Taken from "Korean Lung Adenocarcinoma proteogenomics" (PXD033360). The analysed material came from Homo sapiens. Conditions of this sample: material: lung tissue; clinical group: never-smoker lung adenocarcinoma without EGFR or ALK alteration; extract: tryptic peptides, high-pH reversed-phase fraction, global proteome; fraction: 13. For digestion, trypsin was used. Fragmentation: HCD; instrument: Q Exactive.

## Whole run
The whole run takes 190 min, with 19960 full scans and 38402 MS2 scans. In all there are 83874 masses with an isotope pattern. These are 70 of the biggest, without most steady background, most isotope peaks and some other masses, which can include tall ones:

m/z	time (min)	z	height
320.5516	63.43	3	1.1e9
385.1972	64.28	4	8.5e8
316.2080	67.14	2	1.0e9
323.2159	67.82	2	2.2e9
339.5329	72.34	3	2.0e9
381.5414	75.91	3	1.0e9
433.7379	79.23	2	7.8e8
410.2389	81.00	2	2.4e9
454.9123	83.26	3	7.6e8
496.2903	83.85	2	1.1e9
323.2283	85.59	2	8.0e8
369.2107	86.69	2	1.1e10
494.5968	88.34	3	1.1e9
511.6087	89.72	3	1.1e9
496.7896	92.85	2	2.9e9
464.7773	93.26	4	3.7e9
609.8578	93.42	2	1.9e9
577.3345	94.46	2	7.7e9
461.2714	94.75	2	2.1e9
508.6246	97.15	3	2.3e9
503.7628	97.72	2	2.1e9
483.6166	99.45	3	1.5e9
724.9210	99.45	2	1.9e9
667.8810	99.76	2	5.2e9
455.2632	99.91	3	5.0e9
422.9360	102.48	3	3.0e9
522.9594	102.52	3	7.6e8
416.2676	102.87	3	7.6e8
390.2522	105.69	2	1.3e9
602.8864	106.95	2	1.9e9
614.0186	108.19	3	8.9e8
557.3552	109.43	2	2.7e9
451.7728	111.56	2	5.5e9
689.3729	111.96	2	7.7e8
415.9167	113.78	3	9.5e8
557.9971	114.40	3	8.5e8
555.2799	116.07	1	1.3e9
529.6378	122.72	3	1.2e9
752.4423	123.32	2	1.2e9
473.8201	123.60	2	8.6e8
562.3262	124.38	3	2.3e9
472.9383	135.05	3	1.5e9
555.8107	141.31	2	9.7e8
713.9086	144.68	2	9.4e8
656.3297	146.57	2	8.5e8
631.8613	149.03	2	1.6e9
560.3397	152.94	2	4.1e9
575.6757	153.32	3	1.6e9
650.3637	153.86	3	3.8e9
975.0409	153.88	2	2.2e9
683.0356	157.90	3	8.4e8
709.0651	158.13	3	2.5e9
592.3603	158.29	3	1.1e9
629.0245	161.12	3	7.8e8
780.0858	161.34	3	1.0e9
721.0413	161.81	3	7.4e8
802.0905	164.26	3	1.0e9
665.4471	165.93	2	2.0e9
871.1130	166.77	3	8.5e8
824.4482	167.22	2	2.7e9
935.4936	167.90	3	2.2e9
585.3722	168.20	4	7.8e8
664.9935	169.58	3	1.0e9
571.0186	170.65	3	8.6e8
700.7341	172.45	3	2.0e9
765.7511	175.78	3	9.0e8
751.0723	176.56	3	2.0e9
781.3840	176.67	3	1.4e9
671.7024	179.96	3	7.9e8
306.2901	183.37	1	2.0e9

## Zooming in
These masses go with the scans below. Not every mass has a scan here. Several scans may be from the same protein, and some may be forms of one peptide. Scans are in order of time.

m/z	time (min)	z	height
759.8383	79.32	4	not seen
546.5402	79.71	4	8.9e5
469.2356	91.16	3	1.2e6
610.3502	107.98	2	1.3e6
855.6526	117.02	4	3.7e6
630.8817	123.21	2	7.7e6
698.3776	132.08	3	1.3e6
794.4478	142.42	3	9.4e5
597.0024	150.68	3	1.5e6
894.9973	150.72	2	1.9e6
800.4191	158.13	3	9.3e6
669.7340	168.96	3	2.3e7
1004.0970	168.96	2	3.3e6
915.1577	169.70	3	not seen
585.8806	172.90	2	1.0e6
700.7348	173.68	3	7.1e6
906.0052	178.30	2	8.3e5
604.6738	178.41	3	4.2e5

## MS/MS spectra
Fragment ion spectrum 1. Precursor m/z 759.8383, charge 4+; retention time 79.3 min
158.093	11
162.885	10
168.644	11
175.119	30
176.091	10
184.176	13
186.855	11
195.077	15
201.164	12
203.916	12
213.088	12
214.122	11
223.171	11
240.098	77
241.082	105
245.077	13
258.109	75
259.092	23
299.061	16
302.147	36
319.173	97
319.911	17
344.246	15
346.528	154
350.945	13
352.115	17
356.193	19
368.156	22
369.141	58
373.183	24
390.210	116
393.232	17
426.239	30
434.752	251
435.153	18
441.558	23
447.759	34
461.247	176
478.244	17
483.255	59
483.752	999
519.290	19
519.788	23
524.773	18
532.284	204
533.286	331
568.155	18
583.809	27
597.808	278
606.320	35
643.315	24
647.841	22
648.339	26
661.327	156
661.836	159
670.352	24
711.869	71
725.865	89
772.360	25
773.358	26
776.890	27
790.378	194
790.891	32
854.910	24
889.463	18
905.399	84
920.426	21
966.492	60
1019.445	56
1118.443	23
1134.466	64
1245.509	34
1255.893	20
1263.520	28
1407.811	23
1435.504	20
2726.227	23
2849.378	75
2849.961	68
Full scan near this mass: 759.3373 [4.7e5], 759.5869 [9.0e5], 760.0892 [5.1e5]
Potential peptides:
* [+229.1629]-RGGP[+15.9949]GGGMDVEQQEEEDNDEEAAAGSR at M+1 | tentative, 45%
* [+229.1629]-RGGPGGGM[+15.9949]DVEQQEEEDNDEEAAAGSR at M+1 | tentative, 40%
Peak assignments, assuming the first: y1-NH3 158.09; y1 175.12; y3-NH3 302.15; y3 319.17; y4-NH3 373.18; y4 390.21; y5 461.25; y6 532.28; y6 isotope 533.29; y7-H2O 643.32; y7 661.33; y8-H2O 772.36; y8-H2O isotope 773.36; y8 790.38; y9 905.40; y10 1019.45; y11 1134.47; y12-H2O 1245.51; y12 1263.52

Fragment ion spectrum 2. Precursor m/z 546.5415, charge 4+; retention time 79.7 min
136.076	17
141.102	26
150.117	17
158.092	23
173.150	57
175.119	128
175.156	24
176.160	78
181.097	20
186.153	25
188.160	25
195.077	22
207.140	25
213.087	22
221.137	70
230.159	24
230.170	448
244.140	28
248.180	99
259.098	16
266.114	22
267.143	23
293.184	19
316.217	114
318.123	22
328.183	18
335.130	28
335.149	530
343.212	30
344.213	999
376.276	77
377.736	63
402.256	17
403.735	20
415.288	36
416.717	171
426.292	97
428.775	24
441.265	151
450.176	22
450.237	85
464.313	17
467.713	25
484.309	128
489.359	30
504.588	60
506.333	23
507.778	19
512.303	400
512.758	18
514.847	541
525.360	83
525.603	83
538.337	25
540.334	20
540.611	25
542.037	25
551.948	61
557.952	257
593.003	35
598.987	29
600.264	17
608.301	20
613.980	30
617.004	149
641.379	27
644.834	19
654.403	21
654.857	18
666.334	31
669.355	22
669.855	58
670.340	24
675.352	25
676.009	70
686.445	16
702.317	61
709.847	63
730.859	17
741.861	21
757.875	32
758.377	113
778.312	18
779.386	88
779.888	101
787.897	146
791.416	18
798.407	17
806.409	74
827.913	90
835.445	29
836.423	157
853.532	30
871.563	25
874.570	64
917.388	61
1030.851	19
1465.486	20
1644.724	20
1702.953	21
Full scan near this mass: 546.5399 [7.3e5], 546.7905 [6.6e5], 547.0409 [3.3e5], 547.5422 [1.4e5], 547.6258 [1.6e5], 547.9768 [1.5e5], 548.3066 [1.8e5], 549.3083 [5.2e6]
Potential peptides:
* [+229.1629]-NPAPPEGK[+229.1629]PSSGRDC[+57.0215]R | good, 90%
Peak assignments: y1-NH3 158.09; y1 175.12; tag ion 230.17; a1 316.22; y2-NH3 318.12; y2 335.15; b1 344.21; internal GK[+229.1629] 415.29; b2 441.27; y3 450.18; y10^3+ 450.24; y8^2+ 467.71; a3 484.31; b3 512.30; y12^3+ 525.60; precursor-H2O^4+ 542.04; y13^3+ 557.95; y15^3+ 613.98; b14^3+ 617.00; internal PEGK[+229.1629] 641.38; y10-NH3^2+ 666.33; b15^3+ 670.34; y11-NH3^2+ 730.86; y12-NH3^2+ 779.39; y12-NH3^2+ isotope 779.89; y12^2+ 787.90; y13-NH3^2+ 827.91; b6 835.45; y13^2+ 836.42; y8-NH3 917.39

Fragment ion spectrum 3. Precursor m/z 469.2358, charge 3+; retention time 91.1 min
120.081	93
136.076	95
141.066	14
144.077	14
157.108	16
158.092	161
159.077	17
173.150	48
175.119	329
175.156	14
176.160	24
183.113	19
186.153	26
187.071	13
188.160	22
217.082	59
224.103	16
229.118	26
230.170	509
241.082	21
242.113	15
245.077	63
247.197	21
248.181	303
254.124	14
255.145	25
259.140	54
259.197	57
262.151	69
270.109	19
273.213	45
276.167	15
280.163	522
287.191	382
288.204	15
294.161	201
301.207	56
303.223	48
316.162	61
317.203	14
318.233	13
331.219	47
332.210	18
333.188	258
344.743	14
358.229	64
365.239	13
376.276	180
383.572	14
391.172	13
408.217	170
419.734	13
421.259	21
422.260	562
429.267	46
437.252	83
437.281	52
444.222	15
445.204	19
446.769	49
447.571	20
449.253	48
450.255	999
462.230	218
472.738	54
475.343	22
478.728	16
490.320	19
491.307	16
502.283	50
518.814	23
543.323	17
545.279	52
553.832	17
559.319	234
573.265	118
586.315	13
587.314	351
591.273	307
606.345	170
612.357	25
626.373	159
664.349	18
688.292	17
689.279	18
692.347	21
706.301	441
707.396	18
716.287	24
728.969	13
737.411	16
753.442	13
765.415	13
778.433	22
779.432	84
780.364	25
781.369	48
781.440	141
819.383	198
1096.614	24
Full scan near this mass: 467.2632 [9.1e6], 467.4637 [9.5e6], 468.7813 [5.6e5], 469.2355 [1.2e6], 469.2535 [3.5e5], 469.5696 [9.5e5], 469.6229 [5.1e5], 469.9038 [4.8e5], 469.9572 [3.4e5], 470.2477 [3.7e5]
Potential peptides:
* [+229.1629]-GYHLN[+0.9840]EEGTR | firm, 99%
Peak assignments: Y immonium 136.08; internal GT-H2O 141.07; y1-H2O 157.11; y1-NH3 158.09; internal GT 159.08; y1 175.12; internal EG 187.07; internal N[+0.9840]E-CO 217.08; internal LN[+0.9840] 229.12; tag ion 230.17; internal N[+0.9840]E 245.08; y2-NH3 259.14; a1 259.20; y2 276.17; b1 287.19; b3^2+ 294.16; y3-NH3 316.16; y3 333.19; b5^2+ 408.22; a2 422.26; y4-H2O 444.22; y4-NH3 445.20; b2 450.26; y4 462.23; b6^2+ 472.74; y8^2+ 478.73; a3 559.32; y5-H2O 573.27; b3 587.31; y5 591.27; y6-H2O 688.29; y6-NH3 689.28; y6 706.30; y7 819.38

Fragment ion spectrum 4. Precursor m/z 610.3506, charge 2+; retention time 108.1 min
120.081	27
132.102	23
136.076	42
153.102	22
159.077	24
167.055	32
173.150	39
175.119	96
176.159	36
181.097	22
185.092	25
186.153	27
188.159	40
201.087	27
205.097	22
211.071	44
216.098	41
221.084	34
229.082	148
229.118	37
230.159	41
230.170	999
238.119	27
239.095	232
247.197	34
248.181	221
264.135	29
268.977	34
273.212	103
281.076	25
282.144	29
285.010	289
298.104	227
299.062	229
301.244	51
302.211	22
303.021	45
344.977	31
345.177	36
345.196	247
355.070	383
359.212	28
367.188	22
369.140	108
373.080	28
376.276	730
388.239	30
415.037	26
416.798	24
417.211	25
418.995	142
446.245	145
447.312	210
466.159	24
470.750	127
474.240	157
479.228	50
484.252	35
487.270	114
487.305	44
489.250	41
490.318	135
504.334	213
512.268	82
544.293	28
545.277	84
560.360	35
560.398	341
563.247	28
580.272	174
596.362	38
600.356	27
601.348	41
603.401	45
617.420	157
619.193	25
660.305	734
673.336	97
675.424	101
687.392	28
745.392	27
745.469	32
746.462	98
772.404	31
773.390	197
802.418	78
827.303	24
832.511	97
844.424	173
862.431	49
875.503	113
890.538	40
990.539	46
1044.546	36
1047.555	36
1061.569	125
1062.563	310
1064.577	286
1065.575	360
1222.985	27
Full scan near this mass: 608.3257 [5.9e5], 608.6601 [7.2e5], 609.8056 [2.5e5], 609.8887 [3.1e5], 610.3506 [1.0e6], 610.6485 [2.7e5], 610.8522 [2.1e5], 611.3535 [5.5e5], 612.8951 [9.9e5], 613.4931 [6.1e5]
Potential peptides:
* [+229.1629]-DEADLAK[+229.1629] | firm, 99%
Peak assignments: tag ion 230.17; b1 345.20; y1 376.28; a2 446.25; y2 447.31; b2 474.24; b3 545.28; y3 560.40; precursor-H2O^2+ 601.35; b4 660.31; y4 675.42; a5 745.39; y5 746.46; b5 773.39; b6 844.42; y6 875.50

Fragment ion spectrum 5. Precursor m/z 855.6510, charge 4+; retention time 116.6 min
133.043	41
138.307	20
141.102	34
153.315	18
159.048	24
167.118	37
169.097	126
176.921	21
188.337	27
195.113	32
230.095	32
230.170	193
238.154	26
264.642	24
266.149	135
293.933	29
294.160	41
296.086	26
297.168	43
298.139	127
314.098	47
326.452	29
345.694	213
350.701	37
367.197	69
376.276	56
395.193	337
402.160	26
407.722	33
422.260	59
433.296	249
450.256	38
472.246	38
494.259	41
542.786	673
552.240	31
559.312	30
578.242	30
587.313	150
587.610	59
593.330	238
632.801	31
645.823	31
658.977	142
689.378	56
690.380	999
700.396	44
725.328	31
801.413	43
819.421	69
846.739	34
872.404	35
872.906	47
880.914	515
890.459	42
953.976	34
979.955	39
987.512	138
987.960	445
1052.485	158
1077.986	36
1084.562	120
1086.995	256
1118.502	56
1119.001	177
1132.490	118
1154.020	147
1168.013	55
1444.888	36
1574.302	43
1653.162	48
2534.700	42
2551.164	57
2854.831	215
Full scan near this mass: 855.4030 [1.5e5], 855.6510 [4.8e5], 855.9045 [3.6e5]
Potential peptides:
* [+229.1629]-GYHLNEEGTRC[+57.0215]VDVDEC[+57.0215]APPAEPC[+57.0215]GK[+229.1629] at M+1 | firm, 99%
Peak assignments: C(cam) immonium 133.04; internal AP-CO 141.10; internal PP-CO 167.12; internal AP 169.10; internal PP 195.11; tag ion 230.17; internal APP 266.15; b3^2+ 294.16; y3^2+ 297.17; internal PAE 298.14; y4^2+ 345.69; b4^2+ 350.70; y1 376.28; internal PPAE 395.19; b5^2+ 407.72; a2 422.26; y2 433.30; b2 450.26; b6^2+ 472.25; y7^2+ 494.26; y8^2+ 542.79; a3 559.31; b3 587.31; b13^3+ 587.61; y3 593.33; b15^3+ 658.98; y4 690.38; b4 700.40; y5-H2O 801.41; y5 819.42; b13-NH3^2+ 872.40; b13-NH3^2+ isotope 872.91; b13^2+ 880.91; y6 890.46; y7 987.51; b15^2+ 987.96; b16^2+ 1052.49; y8 1084.56; b17^2+ 1132.49; b18^2+ 1168.01

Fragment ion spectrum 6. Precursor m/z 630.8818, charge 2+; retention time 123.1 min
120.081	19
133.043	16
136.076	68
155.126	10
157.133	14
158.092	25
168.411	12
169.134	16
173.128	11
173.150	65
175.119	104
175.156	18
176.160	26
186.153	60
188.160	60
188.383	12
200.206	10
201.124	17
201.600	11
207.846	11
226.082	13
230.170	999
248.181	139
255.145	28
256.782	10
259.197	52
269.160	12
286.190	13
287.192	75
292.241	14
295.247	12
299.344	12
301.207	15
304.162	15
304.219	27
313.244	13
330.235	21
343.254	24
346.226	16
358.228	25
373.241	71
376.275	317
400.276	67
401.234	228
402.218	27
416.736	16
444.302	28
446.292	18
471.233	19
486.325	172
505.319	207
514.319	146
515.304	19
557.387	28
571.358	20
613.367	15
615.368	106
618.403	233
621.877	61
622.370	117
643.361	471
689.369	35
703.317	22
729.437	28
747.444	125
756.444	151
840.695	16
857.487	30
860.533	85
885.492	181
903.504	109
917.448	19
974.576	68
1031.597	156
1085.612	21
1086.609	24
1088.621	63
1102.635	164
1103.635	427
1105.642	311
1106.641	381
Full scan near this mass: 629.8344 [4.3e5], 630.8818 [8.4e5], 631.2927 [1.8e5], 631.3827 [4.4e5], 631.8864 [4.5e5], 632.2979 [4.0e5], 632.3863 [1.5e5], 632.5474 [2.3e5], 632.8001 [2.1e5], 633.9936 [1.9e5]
Potential peptides:
* [+229.1629]-GNLELEK[+229.1629] | firm, 99%
Peak assignments: tag ion 230.17; a1 259.20; b1 287.19; a2 373.24; y1 376.28; b2 401.23; a3 486.33; y2 505.32; b3 514.32; a4 615.37; y3 618.40; precursor-H2O^2+ 621.88; precursor-NH3^2+ 622.37; b4 643.36; y4-H2O 729.44; y4 747.44; b5 756.44; a6 857.49; y5 860.53; b6 885.49; y6 974.58

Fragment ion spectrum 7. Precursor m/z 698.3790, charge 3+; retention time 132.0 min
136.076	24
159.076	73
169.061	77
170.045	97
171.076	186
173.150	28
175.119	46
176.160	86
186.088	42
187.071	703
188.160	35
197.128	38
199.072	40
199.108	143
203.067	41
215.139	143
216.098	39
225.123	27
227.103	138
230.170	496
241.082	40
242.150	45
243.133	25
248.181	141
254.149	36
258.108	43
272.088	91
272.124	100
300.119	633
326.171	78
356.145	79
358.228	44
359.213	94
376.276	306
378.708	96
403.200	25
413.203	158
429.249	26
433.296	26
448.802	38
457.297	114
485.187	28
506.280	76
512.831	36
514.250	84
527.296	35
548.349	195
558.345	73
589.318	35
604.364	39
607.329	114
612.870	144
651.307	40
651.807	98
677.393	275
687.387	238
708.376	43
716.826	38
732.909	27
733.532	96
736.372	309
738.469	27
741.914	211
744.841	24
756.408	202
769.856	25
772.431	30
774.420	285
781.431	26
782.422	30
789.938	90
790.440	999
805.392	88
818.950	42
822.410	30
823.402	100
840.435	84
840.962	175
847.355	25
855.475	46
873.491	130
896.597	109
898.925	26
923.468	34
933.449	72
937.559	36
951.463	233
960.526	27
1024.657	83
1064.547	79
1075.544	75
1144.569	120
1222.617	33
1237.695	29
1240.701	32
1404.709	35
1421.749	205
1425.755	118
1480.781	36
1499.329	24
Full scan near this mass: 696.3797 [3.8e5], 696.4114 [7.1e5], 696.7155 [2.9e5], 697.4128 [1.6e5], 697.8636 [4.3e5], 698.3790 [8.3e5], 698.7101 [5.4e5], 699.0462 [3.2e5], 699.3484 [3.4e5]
Potential peptides:
* [+42.0106]-AGELTPEEEAQYK[+229.1629]K[+229.1629] | firm, 99%
Peak assignments: Y immonium 136.08; b2 171.08; tag ion 230.17; a3 272.12; b3 300.12; internal PEE 356.15; y1 376.28; b4 413.20; y3^2+ 448.80; internal PEEE 485.19; y4^2+ 512.83; b5 514.25; y5^2+ 548.35; y6-NH3^2+ 604.36; y6^2+ 612.87; y7^2+ 677.39; y8-H2O^2+ 732.91; y2 733.53; y8^2+ 741.91; y9-H2O^2+ 781.43; y9^2+ 790.44; y10^2+ 840.96; y3 896.60; y4 1024.66

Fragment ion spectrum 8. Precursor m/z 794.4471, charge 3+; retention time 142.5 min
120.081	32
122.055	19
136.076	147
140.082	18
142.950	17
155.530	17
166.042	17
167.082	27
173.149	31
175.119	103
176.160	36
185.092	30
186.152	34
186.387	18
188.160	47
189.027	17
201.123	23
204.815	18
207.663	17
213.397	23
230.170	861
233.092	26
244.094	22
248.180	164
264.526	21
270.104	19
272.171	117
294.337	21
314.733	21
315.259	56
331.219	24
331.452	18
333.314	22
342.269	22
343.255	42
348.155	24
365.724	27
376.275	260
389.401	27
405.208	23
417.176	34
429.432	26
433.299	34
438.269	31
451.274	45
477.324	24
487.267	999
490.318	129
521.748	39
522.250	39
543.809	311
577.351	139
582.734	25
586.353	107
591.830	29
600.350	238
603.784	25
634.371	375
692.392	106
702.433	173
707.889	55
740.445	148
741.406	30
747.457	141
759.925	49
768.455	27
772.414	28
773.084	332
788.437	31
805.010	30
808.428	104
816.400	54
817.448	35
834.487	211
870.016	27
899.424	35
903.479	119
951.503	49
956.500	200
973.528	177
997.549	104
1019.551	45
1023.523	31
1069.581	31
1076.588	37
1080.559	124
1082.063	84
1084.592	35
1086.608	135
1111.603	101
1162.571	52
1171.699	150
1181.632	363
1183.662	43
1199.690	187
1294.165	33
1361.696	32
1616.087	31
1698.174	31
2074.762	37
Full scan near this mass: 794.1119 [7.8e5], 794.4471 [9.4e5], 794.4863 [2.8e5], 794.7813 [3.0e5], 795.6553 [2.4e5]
Potential peptides:
* [+229.1629]-LSGSRQDLIPSYSLGSNK[+229.1629] at M+1 | firm, 99%
Peak assignments: Y immonium 136.08; internal PS-H2O 167.08; internal PS 185.09; internal SL 201.12; tag ion 230.17; internal QD 244.09; a1 315.26; b1 343.26; internal PSY 348.16; b5^2+ 365.72; y1 376.28; b7^2+ 487.27; y2 490.32; b8^2+ 543.81; y3 577.35; b9^2+ 600.35; y4 634.37; b11^2+ 692.39; y5 747.46; precursor-NH3^3+ 788.44; b13-H2O^2+ 808.43; b13^2+ 817.45; y6 834.49; b7-NH3 956.50; b7 973.53; y7 997.55; y17^2+ 1019.55; b8-NH3 1069.58; y8 1084.59; b8 1086.61; a9 1171.70; y9 1181.63; b9 1199.69

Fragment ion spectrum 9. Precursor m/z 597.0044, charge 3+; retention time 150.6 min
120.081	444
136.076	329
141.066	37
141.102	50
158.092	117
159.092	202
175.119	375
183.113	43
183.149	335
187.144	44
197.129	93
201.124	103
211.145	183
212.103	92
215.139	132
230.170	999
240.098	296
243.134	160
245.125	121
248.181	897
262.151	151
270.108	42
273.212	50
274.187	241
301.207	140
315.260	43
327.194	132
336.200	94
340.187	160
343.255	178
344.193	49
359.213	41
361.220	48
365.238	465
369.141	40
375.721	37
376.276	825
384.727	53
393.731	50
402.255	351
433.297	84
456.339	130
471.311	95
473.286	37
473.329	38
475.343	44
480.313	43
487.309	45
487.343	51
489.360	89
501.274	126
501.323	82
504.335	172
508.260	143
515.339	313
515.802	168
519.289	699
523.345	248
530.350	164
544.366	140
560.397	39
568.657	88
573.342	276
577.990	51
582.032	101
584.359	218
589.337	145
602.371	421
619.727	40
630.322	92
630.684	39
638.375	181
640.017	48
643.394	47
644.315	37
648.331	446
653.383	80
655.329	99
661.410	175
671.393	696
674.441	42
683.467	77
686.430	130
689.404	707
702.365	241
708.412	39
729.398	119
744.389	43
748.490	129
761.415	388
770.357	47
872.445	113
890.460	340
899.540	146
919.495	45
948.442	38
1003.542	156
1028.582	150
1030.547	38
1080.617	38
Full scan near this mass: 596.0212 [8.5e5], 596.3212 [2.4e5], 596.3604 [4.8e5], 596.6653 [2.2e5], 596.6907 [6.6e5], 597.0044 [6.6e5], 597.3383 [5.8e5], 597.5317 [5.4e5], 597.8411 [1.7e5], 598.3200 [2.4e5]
Potential peptides:
* [+229.1629]-ATISSPLELEGTVSR | firm, 99%
Peak assignments: y1-NH3 158.09; y1 175.12; tag ion 230.17; y2-NH3 245.13; y2 262.15; a1 273.21; b1 301.21; internal PLE 340.19; y3-NH3 344.19; y3 361.22; b2 402.26; a3 487.34; y5-H2O 501.27; b3 515.34; y5 519.29; b4-H2O 584.36; b4 602.37; y6-H2O 630.32; y6 648.33; a5 661.41; b5-H2O 671.39; b5 689.40; y7-NH3 744.39; y7 761.42; y8-H2O 872.45; y8 890.46; b7 899.54; y9 1003.54; b8 1028.58

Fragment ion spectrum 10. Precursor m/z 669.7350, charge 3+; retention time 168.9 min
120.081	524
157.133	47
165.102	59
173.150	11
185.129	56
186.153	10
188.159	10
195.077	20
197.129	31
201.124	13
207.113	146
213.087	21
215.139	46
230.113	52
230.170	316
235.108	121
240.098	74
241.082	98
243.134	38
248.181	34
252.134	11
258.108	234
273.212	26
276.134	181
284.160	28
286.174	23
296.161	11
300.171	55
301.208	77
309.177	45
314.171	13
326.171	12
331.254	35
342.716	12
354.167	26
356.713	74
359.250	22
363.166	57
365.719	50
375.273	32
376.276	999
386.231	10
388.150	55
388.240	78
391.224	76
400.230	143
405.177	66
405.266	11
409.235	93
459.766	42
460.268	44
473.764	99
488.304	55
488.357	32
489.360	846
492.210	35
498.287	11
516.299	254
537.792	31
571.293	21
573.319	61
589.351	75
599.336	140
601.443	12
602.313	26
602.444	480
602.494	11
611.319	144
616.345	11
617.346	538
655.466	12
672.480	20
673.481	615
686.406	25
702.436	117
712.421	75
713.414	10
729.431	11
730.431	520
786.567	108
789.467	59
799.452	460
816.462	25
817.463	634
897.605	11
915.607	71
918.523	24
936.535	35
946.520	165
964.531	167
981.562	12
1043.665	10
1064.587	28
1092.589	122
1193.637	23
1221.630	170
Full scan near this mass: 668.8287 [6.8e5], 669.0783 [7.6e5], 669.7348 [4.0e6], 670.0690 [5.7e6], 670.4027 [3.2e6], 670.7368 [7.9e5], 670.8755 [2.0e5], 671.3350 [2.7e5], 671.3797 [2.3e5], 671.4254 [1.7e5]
Potential peptides:
* [+229.1629]-ASQTLSFQEIALLK[+229.1629] | firm, 99%
Peak assignments: F immonium 120.08; internal IA-CO 157.13; internal IA 185.13; internal TL-H2O 197.13; internal LS 201.12; internal SF-CO 207.11; internal TL 215.14; internal QT 230.11; tag ion 230.17; internal SF 235.11; internal QE-H2O 240.10; internal EI 243.13; internal QE 258.11; a1 273.21; internal FQ 276.13; internal EIA-H2O 296.16; b1 301.21; internal EIA 314.17; y1-NH3 359.25; internal SFQ 363.17; y1 376.28; b2 388.24; internal FQE 405.18; a3 488.30; y2 489.36; internal SFQE 492.21; b3-H2O 498.29; b3 516.30; a4 589.35; b4-H2O 599.34; y3 602.44; b4 617.35; y4 673.48; a5 702.44; b5-H2O 712.42; b5 730.43; y5 786.57; a6 789.47; b6-H2O 799.45; b6 817.46; y6-H2O 897.61; y6 915.61; a7 936.54; b7-H2O 946.52; b7 964.53; y7 1043.67; a8 1064.59; b8 1092.59; a9 1193.64; b9 1221.63

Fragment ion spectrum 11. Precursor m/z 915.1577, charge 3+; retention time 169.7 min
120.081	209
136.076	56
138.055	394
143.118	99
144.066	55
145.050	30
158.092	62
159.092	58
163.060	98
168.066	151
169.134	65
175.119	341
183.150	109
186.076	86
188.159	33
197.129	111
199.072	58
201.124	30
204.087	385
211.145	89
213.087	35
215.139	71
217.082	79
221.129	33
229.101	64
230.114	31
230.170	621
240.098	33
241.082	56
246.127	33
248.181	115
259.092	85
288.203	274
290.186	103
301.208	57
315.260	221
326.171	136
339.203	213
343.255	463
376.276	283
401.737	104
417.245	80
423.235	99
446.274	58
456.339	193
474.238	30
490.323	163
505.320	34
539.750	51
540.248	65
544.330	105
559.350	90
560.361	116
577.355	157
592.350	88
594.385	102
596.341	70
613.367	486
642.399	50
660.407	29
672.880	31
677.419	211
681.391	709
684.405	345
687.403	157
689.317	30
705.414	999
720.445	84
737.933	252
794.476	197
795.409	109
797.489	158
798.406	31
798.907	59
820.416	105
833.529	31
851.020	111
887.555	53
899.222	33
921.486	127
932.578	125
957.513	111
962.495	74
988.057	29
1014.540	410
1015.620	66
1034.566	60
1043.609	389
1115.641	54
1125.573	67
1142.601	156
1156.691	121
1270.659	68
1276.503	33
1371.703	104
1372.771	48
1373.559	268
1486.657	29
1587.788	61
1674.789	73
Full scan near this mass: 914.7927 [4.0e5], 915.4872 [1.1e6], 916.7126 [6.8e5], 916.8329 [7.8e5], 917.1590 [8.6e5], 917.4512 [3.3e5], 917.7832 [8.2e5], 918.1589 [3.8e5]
Potential peptides:
* [+229.1629]-LFSQPLQITDTQQGC[+57.0215]IAPVELR | firm, 99%
Peak assignments: F immonium 120.08; y1-NH3 158.09; internal PV-CO 169.13; y1 175.12; internal PL-CO 183.15; internal PV 197.13; internal TD-H2O 199.07; internal PL 211.15; internal IT 215.14; internal TD 217.08; internal TQ 230.11; tag ion 230.17; y2 288.20; a1 315.26; internal PVE 326.17; internal QPL 339.20; b1 343.26; y3 417.25; b2 490.32; b3-H2O 559.35; b3 577.36; y5-NH3 596.34; y5 613.37; a4 677.42; y6 684.41; b4-H2O 687.40; b4 705.41; y7 797.49; y8 957.51; y17-H2O^2+ 962.50; y9 1014.54; a7 1015.62; b7 1043.61; y10-NH3 1125.57; y10 1142.60; b8 1156.69; y11 1270.66; y12 1371.70; b10 1372.77; y14 1587.79

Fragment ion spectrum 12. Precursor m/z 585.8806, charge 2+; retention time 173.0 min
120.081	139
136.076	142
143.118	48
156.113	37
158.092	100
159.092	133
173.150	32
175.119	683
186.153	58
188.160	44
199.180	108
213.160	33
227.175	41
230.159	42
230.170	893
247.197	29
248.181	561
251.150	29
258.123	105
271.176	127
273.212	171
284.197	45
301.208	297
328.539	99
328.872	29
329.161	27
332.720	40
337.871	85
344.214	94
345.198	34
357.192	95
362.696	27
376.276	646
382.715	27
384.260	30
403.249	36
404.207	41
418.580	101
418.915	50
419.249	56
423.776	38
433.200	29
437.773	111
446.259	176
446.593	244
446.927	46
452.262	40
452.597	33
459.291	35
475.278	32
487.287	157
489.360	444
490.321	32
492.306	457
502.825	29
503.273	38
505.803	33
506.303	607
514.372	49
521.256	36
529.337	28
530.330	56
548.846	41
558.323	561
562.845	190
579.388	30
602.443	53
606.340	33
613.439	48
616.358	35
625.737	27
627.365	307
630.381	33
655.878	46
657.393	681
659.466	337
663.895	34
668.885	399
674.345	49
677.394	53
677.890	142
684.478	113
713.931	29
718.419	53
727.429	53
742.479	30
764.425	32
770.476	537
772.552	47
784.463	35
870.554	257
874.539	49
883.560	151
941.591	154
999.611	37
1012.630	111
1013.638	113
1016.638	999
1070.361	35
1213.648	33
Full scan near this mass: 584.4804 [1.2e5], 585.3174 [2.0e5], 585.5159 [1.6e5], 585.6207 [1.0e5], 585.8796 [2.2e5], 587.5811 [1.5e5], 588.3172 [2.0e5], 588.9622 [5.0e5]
Potential peptides:
* [+229.1629]-AWLLGLLR | speculative, 35%
* [+229.1629]-AWLGLLLR | speculative, 30%
Peak assignments, assuming the first: y1-NH3 158.09; W immonium 159.09; y1 175.12; tag ion 230.17; y2-NH3 271.18; a1 273.21; b1 301.21; y3-NH3 384.26; a2 459.29; b2 487.29; y6 684.48; a5 742.48; b5 770.48; y7 870.55; b6 883.56

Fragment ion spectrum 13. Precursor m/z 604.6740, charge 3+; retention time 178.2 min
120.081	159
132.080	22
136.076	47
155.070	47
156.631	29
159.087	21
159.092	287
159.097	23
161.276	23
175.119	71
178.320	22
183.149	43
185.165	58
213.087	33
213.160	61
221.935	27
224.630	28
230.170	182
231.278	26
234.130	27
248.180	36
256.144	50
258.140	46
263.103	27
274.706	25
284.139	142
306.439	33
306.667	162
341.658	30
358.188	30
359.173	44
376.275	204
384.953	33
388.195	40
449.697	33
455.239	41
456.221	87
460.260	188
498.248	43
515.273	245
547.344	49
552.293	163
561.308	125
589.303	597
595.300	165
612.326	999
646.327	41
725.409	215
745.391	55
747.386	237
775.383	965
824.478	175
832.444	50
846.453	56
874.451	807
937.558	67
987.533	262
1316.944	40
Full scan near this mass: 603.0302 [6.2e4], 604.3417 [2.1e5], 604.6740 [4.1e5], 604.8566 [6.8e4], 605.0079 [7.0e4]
Potential peptides:
* [+229.1629]-TEEWVLVLPPWGR at M+1 | firm, 99%
Peak assignments: W immonium 159.09; y1 175.12; internal VL-CO 185.17; internal VL 213.16; tag ion 230.17; internal PW-CO 256.14; y4^2+ 258.14; internal PW 284.14; y5^2+ 306.67; b2 460.26; y4-NH3 498.25; y4 515.27; a3 561.31; b3 589.30; y5-NH3 595.30; y5 612.33; y6 725.41; a4 747.39; b4 775.38; y7 824.48; a5 846.45; b5 874.45; y8 937.56; b6 987.53

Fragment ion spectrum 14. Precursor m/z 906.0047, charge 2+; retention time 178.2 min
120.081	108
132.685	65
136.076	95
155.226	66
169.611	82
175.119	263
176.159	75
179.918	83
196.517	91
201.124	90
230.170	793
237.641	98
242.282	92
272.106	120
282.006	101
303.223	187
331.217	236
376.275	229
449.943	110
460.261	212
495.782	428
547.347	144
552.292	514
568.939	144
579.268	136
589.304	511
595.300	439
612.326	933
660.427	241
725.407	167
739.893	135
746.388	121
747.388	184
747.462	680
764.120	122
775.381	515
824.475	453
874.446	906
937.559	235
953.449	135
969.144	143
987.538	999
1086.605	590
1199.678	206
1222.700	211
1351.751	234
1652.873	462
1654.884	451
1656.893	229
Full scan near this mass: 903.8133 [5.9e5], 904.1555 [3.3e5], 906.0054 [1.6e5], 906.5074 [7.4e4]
Potential peptides:
* [+229.1629]-TEEWVLVLPPWGR | firm, 99%
Peak assignments: y1 175.12; tag ion 230.17; a1 303.22; b1 331.22; b2 460.26; b3 589.30; y5-NH3 595.30; y5 612.33; y6 725.41; a4 747.39; b4 775.38; y7 824.48; b5 874.45; y8 937.56; b6 987.54; b7 1086.61; b8 1199.68; y10 1222.70; y11 1351.75

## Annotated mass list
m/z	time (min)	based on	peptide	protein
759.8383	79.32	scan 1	[+229.1629]-RGGP[+15.9949]GGGMDVEQQEEEDNDEEAAAGSR at M+1 (site uncertain)	BORCS6
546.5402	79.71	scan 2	[+229.1629]-NPAPPEGK[+229.1629]PSSGRDC[+57.0215]R	BORCS6
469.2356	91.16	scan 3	[+229.1629]-GYHLN[+0.9840]EEGTR	FBLN1
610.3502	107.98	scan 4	[+229.1629]-DEADLAK[+229.1629]	DHX29 (or a close relative)
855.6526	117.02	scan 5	[+229.1629]-GYHLNEEGTRC[+57.0215]VDVDEC[+57.0215]APPAEPC[+57.0215]GK[+229.1629] at M+1	FBLN1
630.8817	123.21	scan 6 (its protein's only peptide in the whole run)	[+229.1629]-GNLELEK[+229.1629]	ITSN1 (rests on one peptide)
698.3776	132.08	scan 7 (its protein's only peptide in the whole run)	[+42.0106]-AGELTPEEEAQYK[+229.1629]K[+229.1629]	CALML5, a contaminant (rests on one peptide)
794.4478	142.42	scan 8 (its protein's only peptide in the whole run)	[+229.1629]-LSGSRQDLIPSYSLGSNK[+229.1629] at M+1	KIF13B (rests on one peptide)
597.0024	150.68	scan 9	[+229.1629]-ATISSPLELEGTVSR	BORCS6
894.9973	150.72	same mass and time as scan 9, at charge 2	[+229.1629]-ATISSPLELEGTVSR	BORCS6
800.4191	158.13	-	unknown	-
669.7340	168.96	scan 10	[+229.1629]-ASQTLSFQEIALLK[+229.1629]	DHX29
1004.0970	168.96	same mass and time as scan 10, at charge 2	[+229.1629]-ASQTLSFQEIALLK[+229.1629]	DHX29
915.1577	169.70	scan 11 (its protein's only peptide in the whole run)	[+229.1629]-LFSQPLQITDTQQGC[+57.0215]IAPVELR	NHLRC2 (rests on one peptide)
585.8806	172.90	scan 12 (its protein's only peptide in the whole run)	[+229.1629]-AWLLGLLR (only a guess)	GNMT, if the peptide is right (rests on one peptide)
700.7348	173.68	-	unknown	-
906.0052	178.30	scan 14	[+229.1629]-TEEWVLVLPPWGR	POFUT2 (or a close relative)
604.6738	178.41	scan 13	[+229.1629]-TEEWVLVLPPWGR at M+1	POFUT2 (or a close relative)

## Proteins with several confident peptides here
- Scans 1, 2 and 9: 3 peptides of BLOC-1-related complex subunit 6 (BORCS6, Q96GS4). These scans cover residues 112-154 and 195-209 of its 357 residues.
- Scans 3 and 5: 2 peptides of Fibulin-1 (FBLN1, P23142). These scans cover residues 344-369 of its 703 residues.
- Scans 4 and 10: 2 peptides of ATP-dependent RNA helicase DHX29 (DHX29, Q7Z478). These scans cover residues 1119-1125 and 1204-1217 of its 1369 residues. 1 of the peptides could also come from a close relative.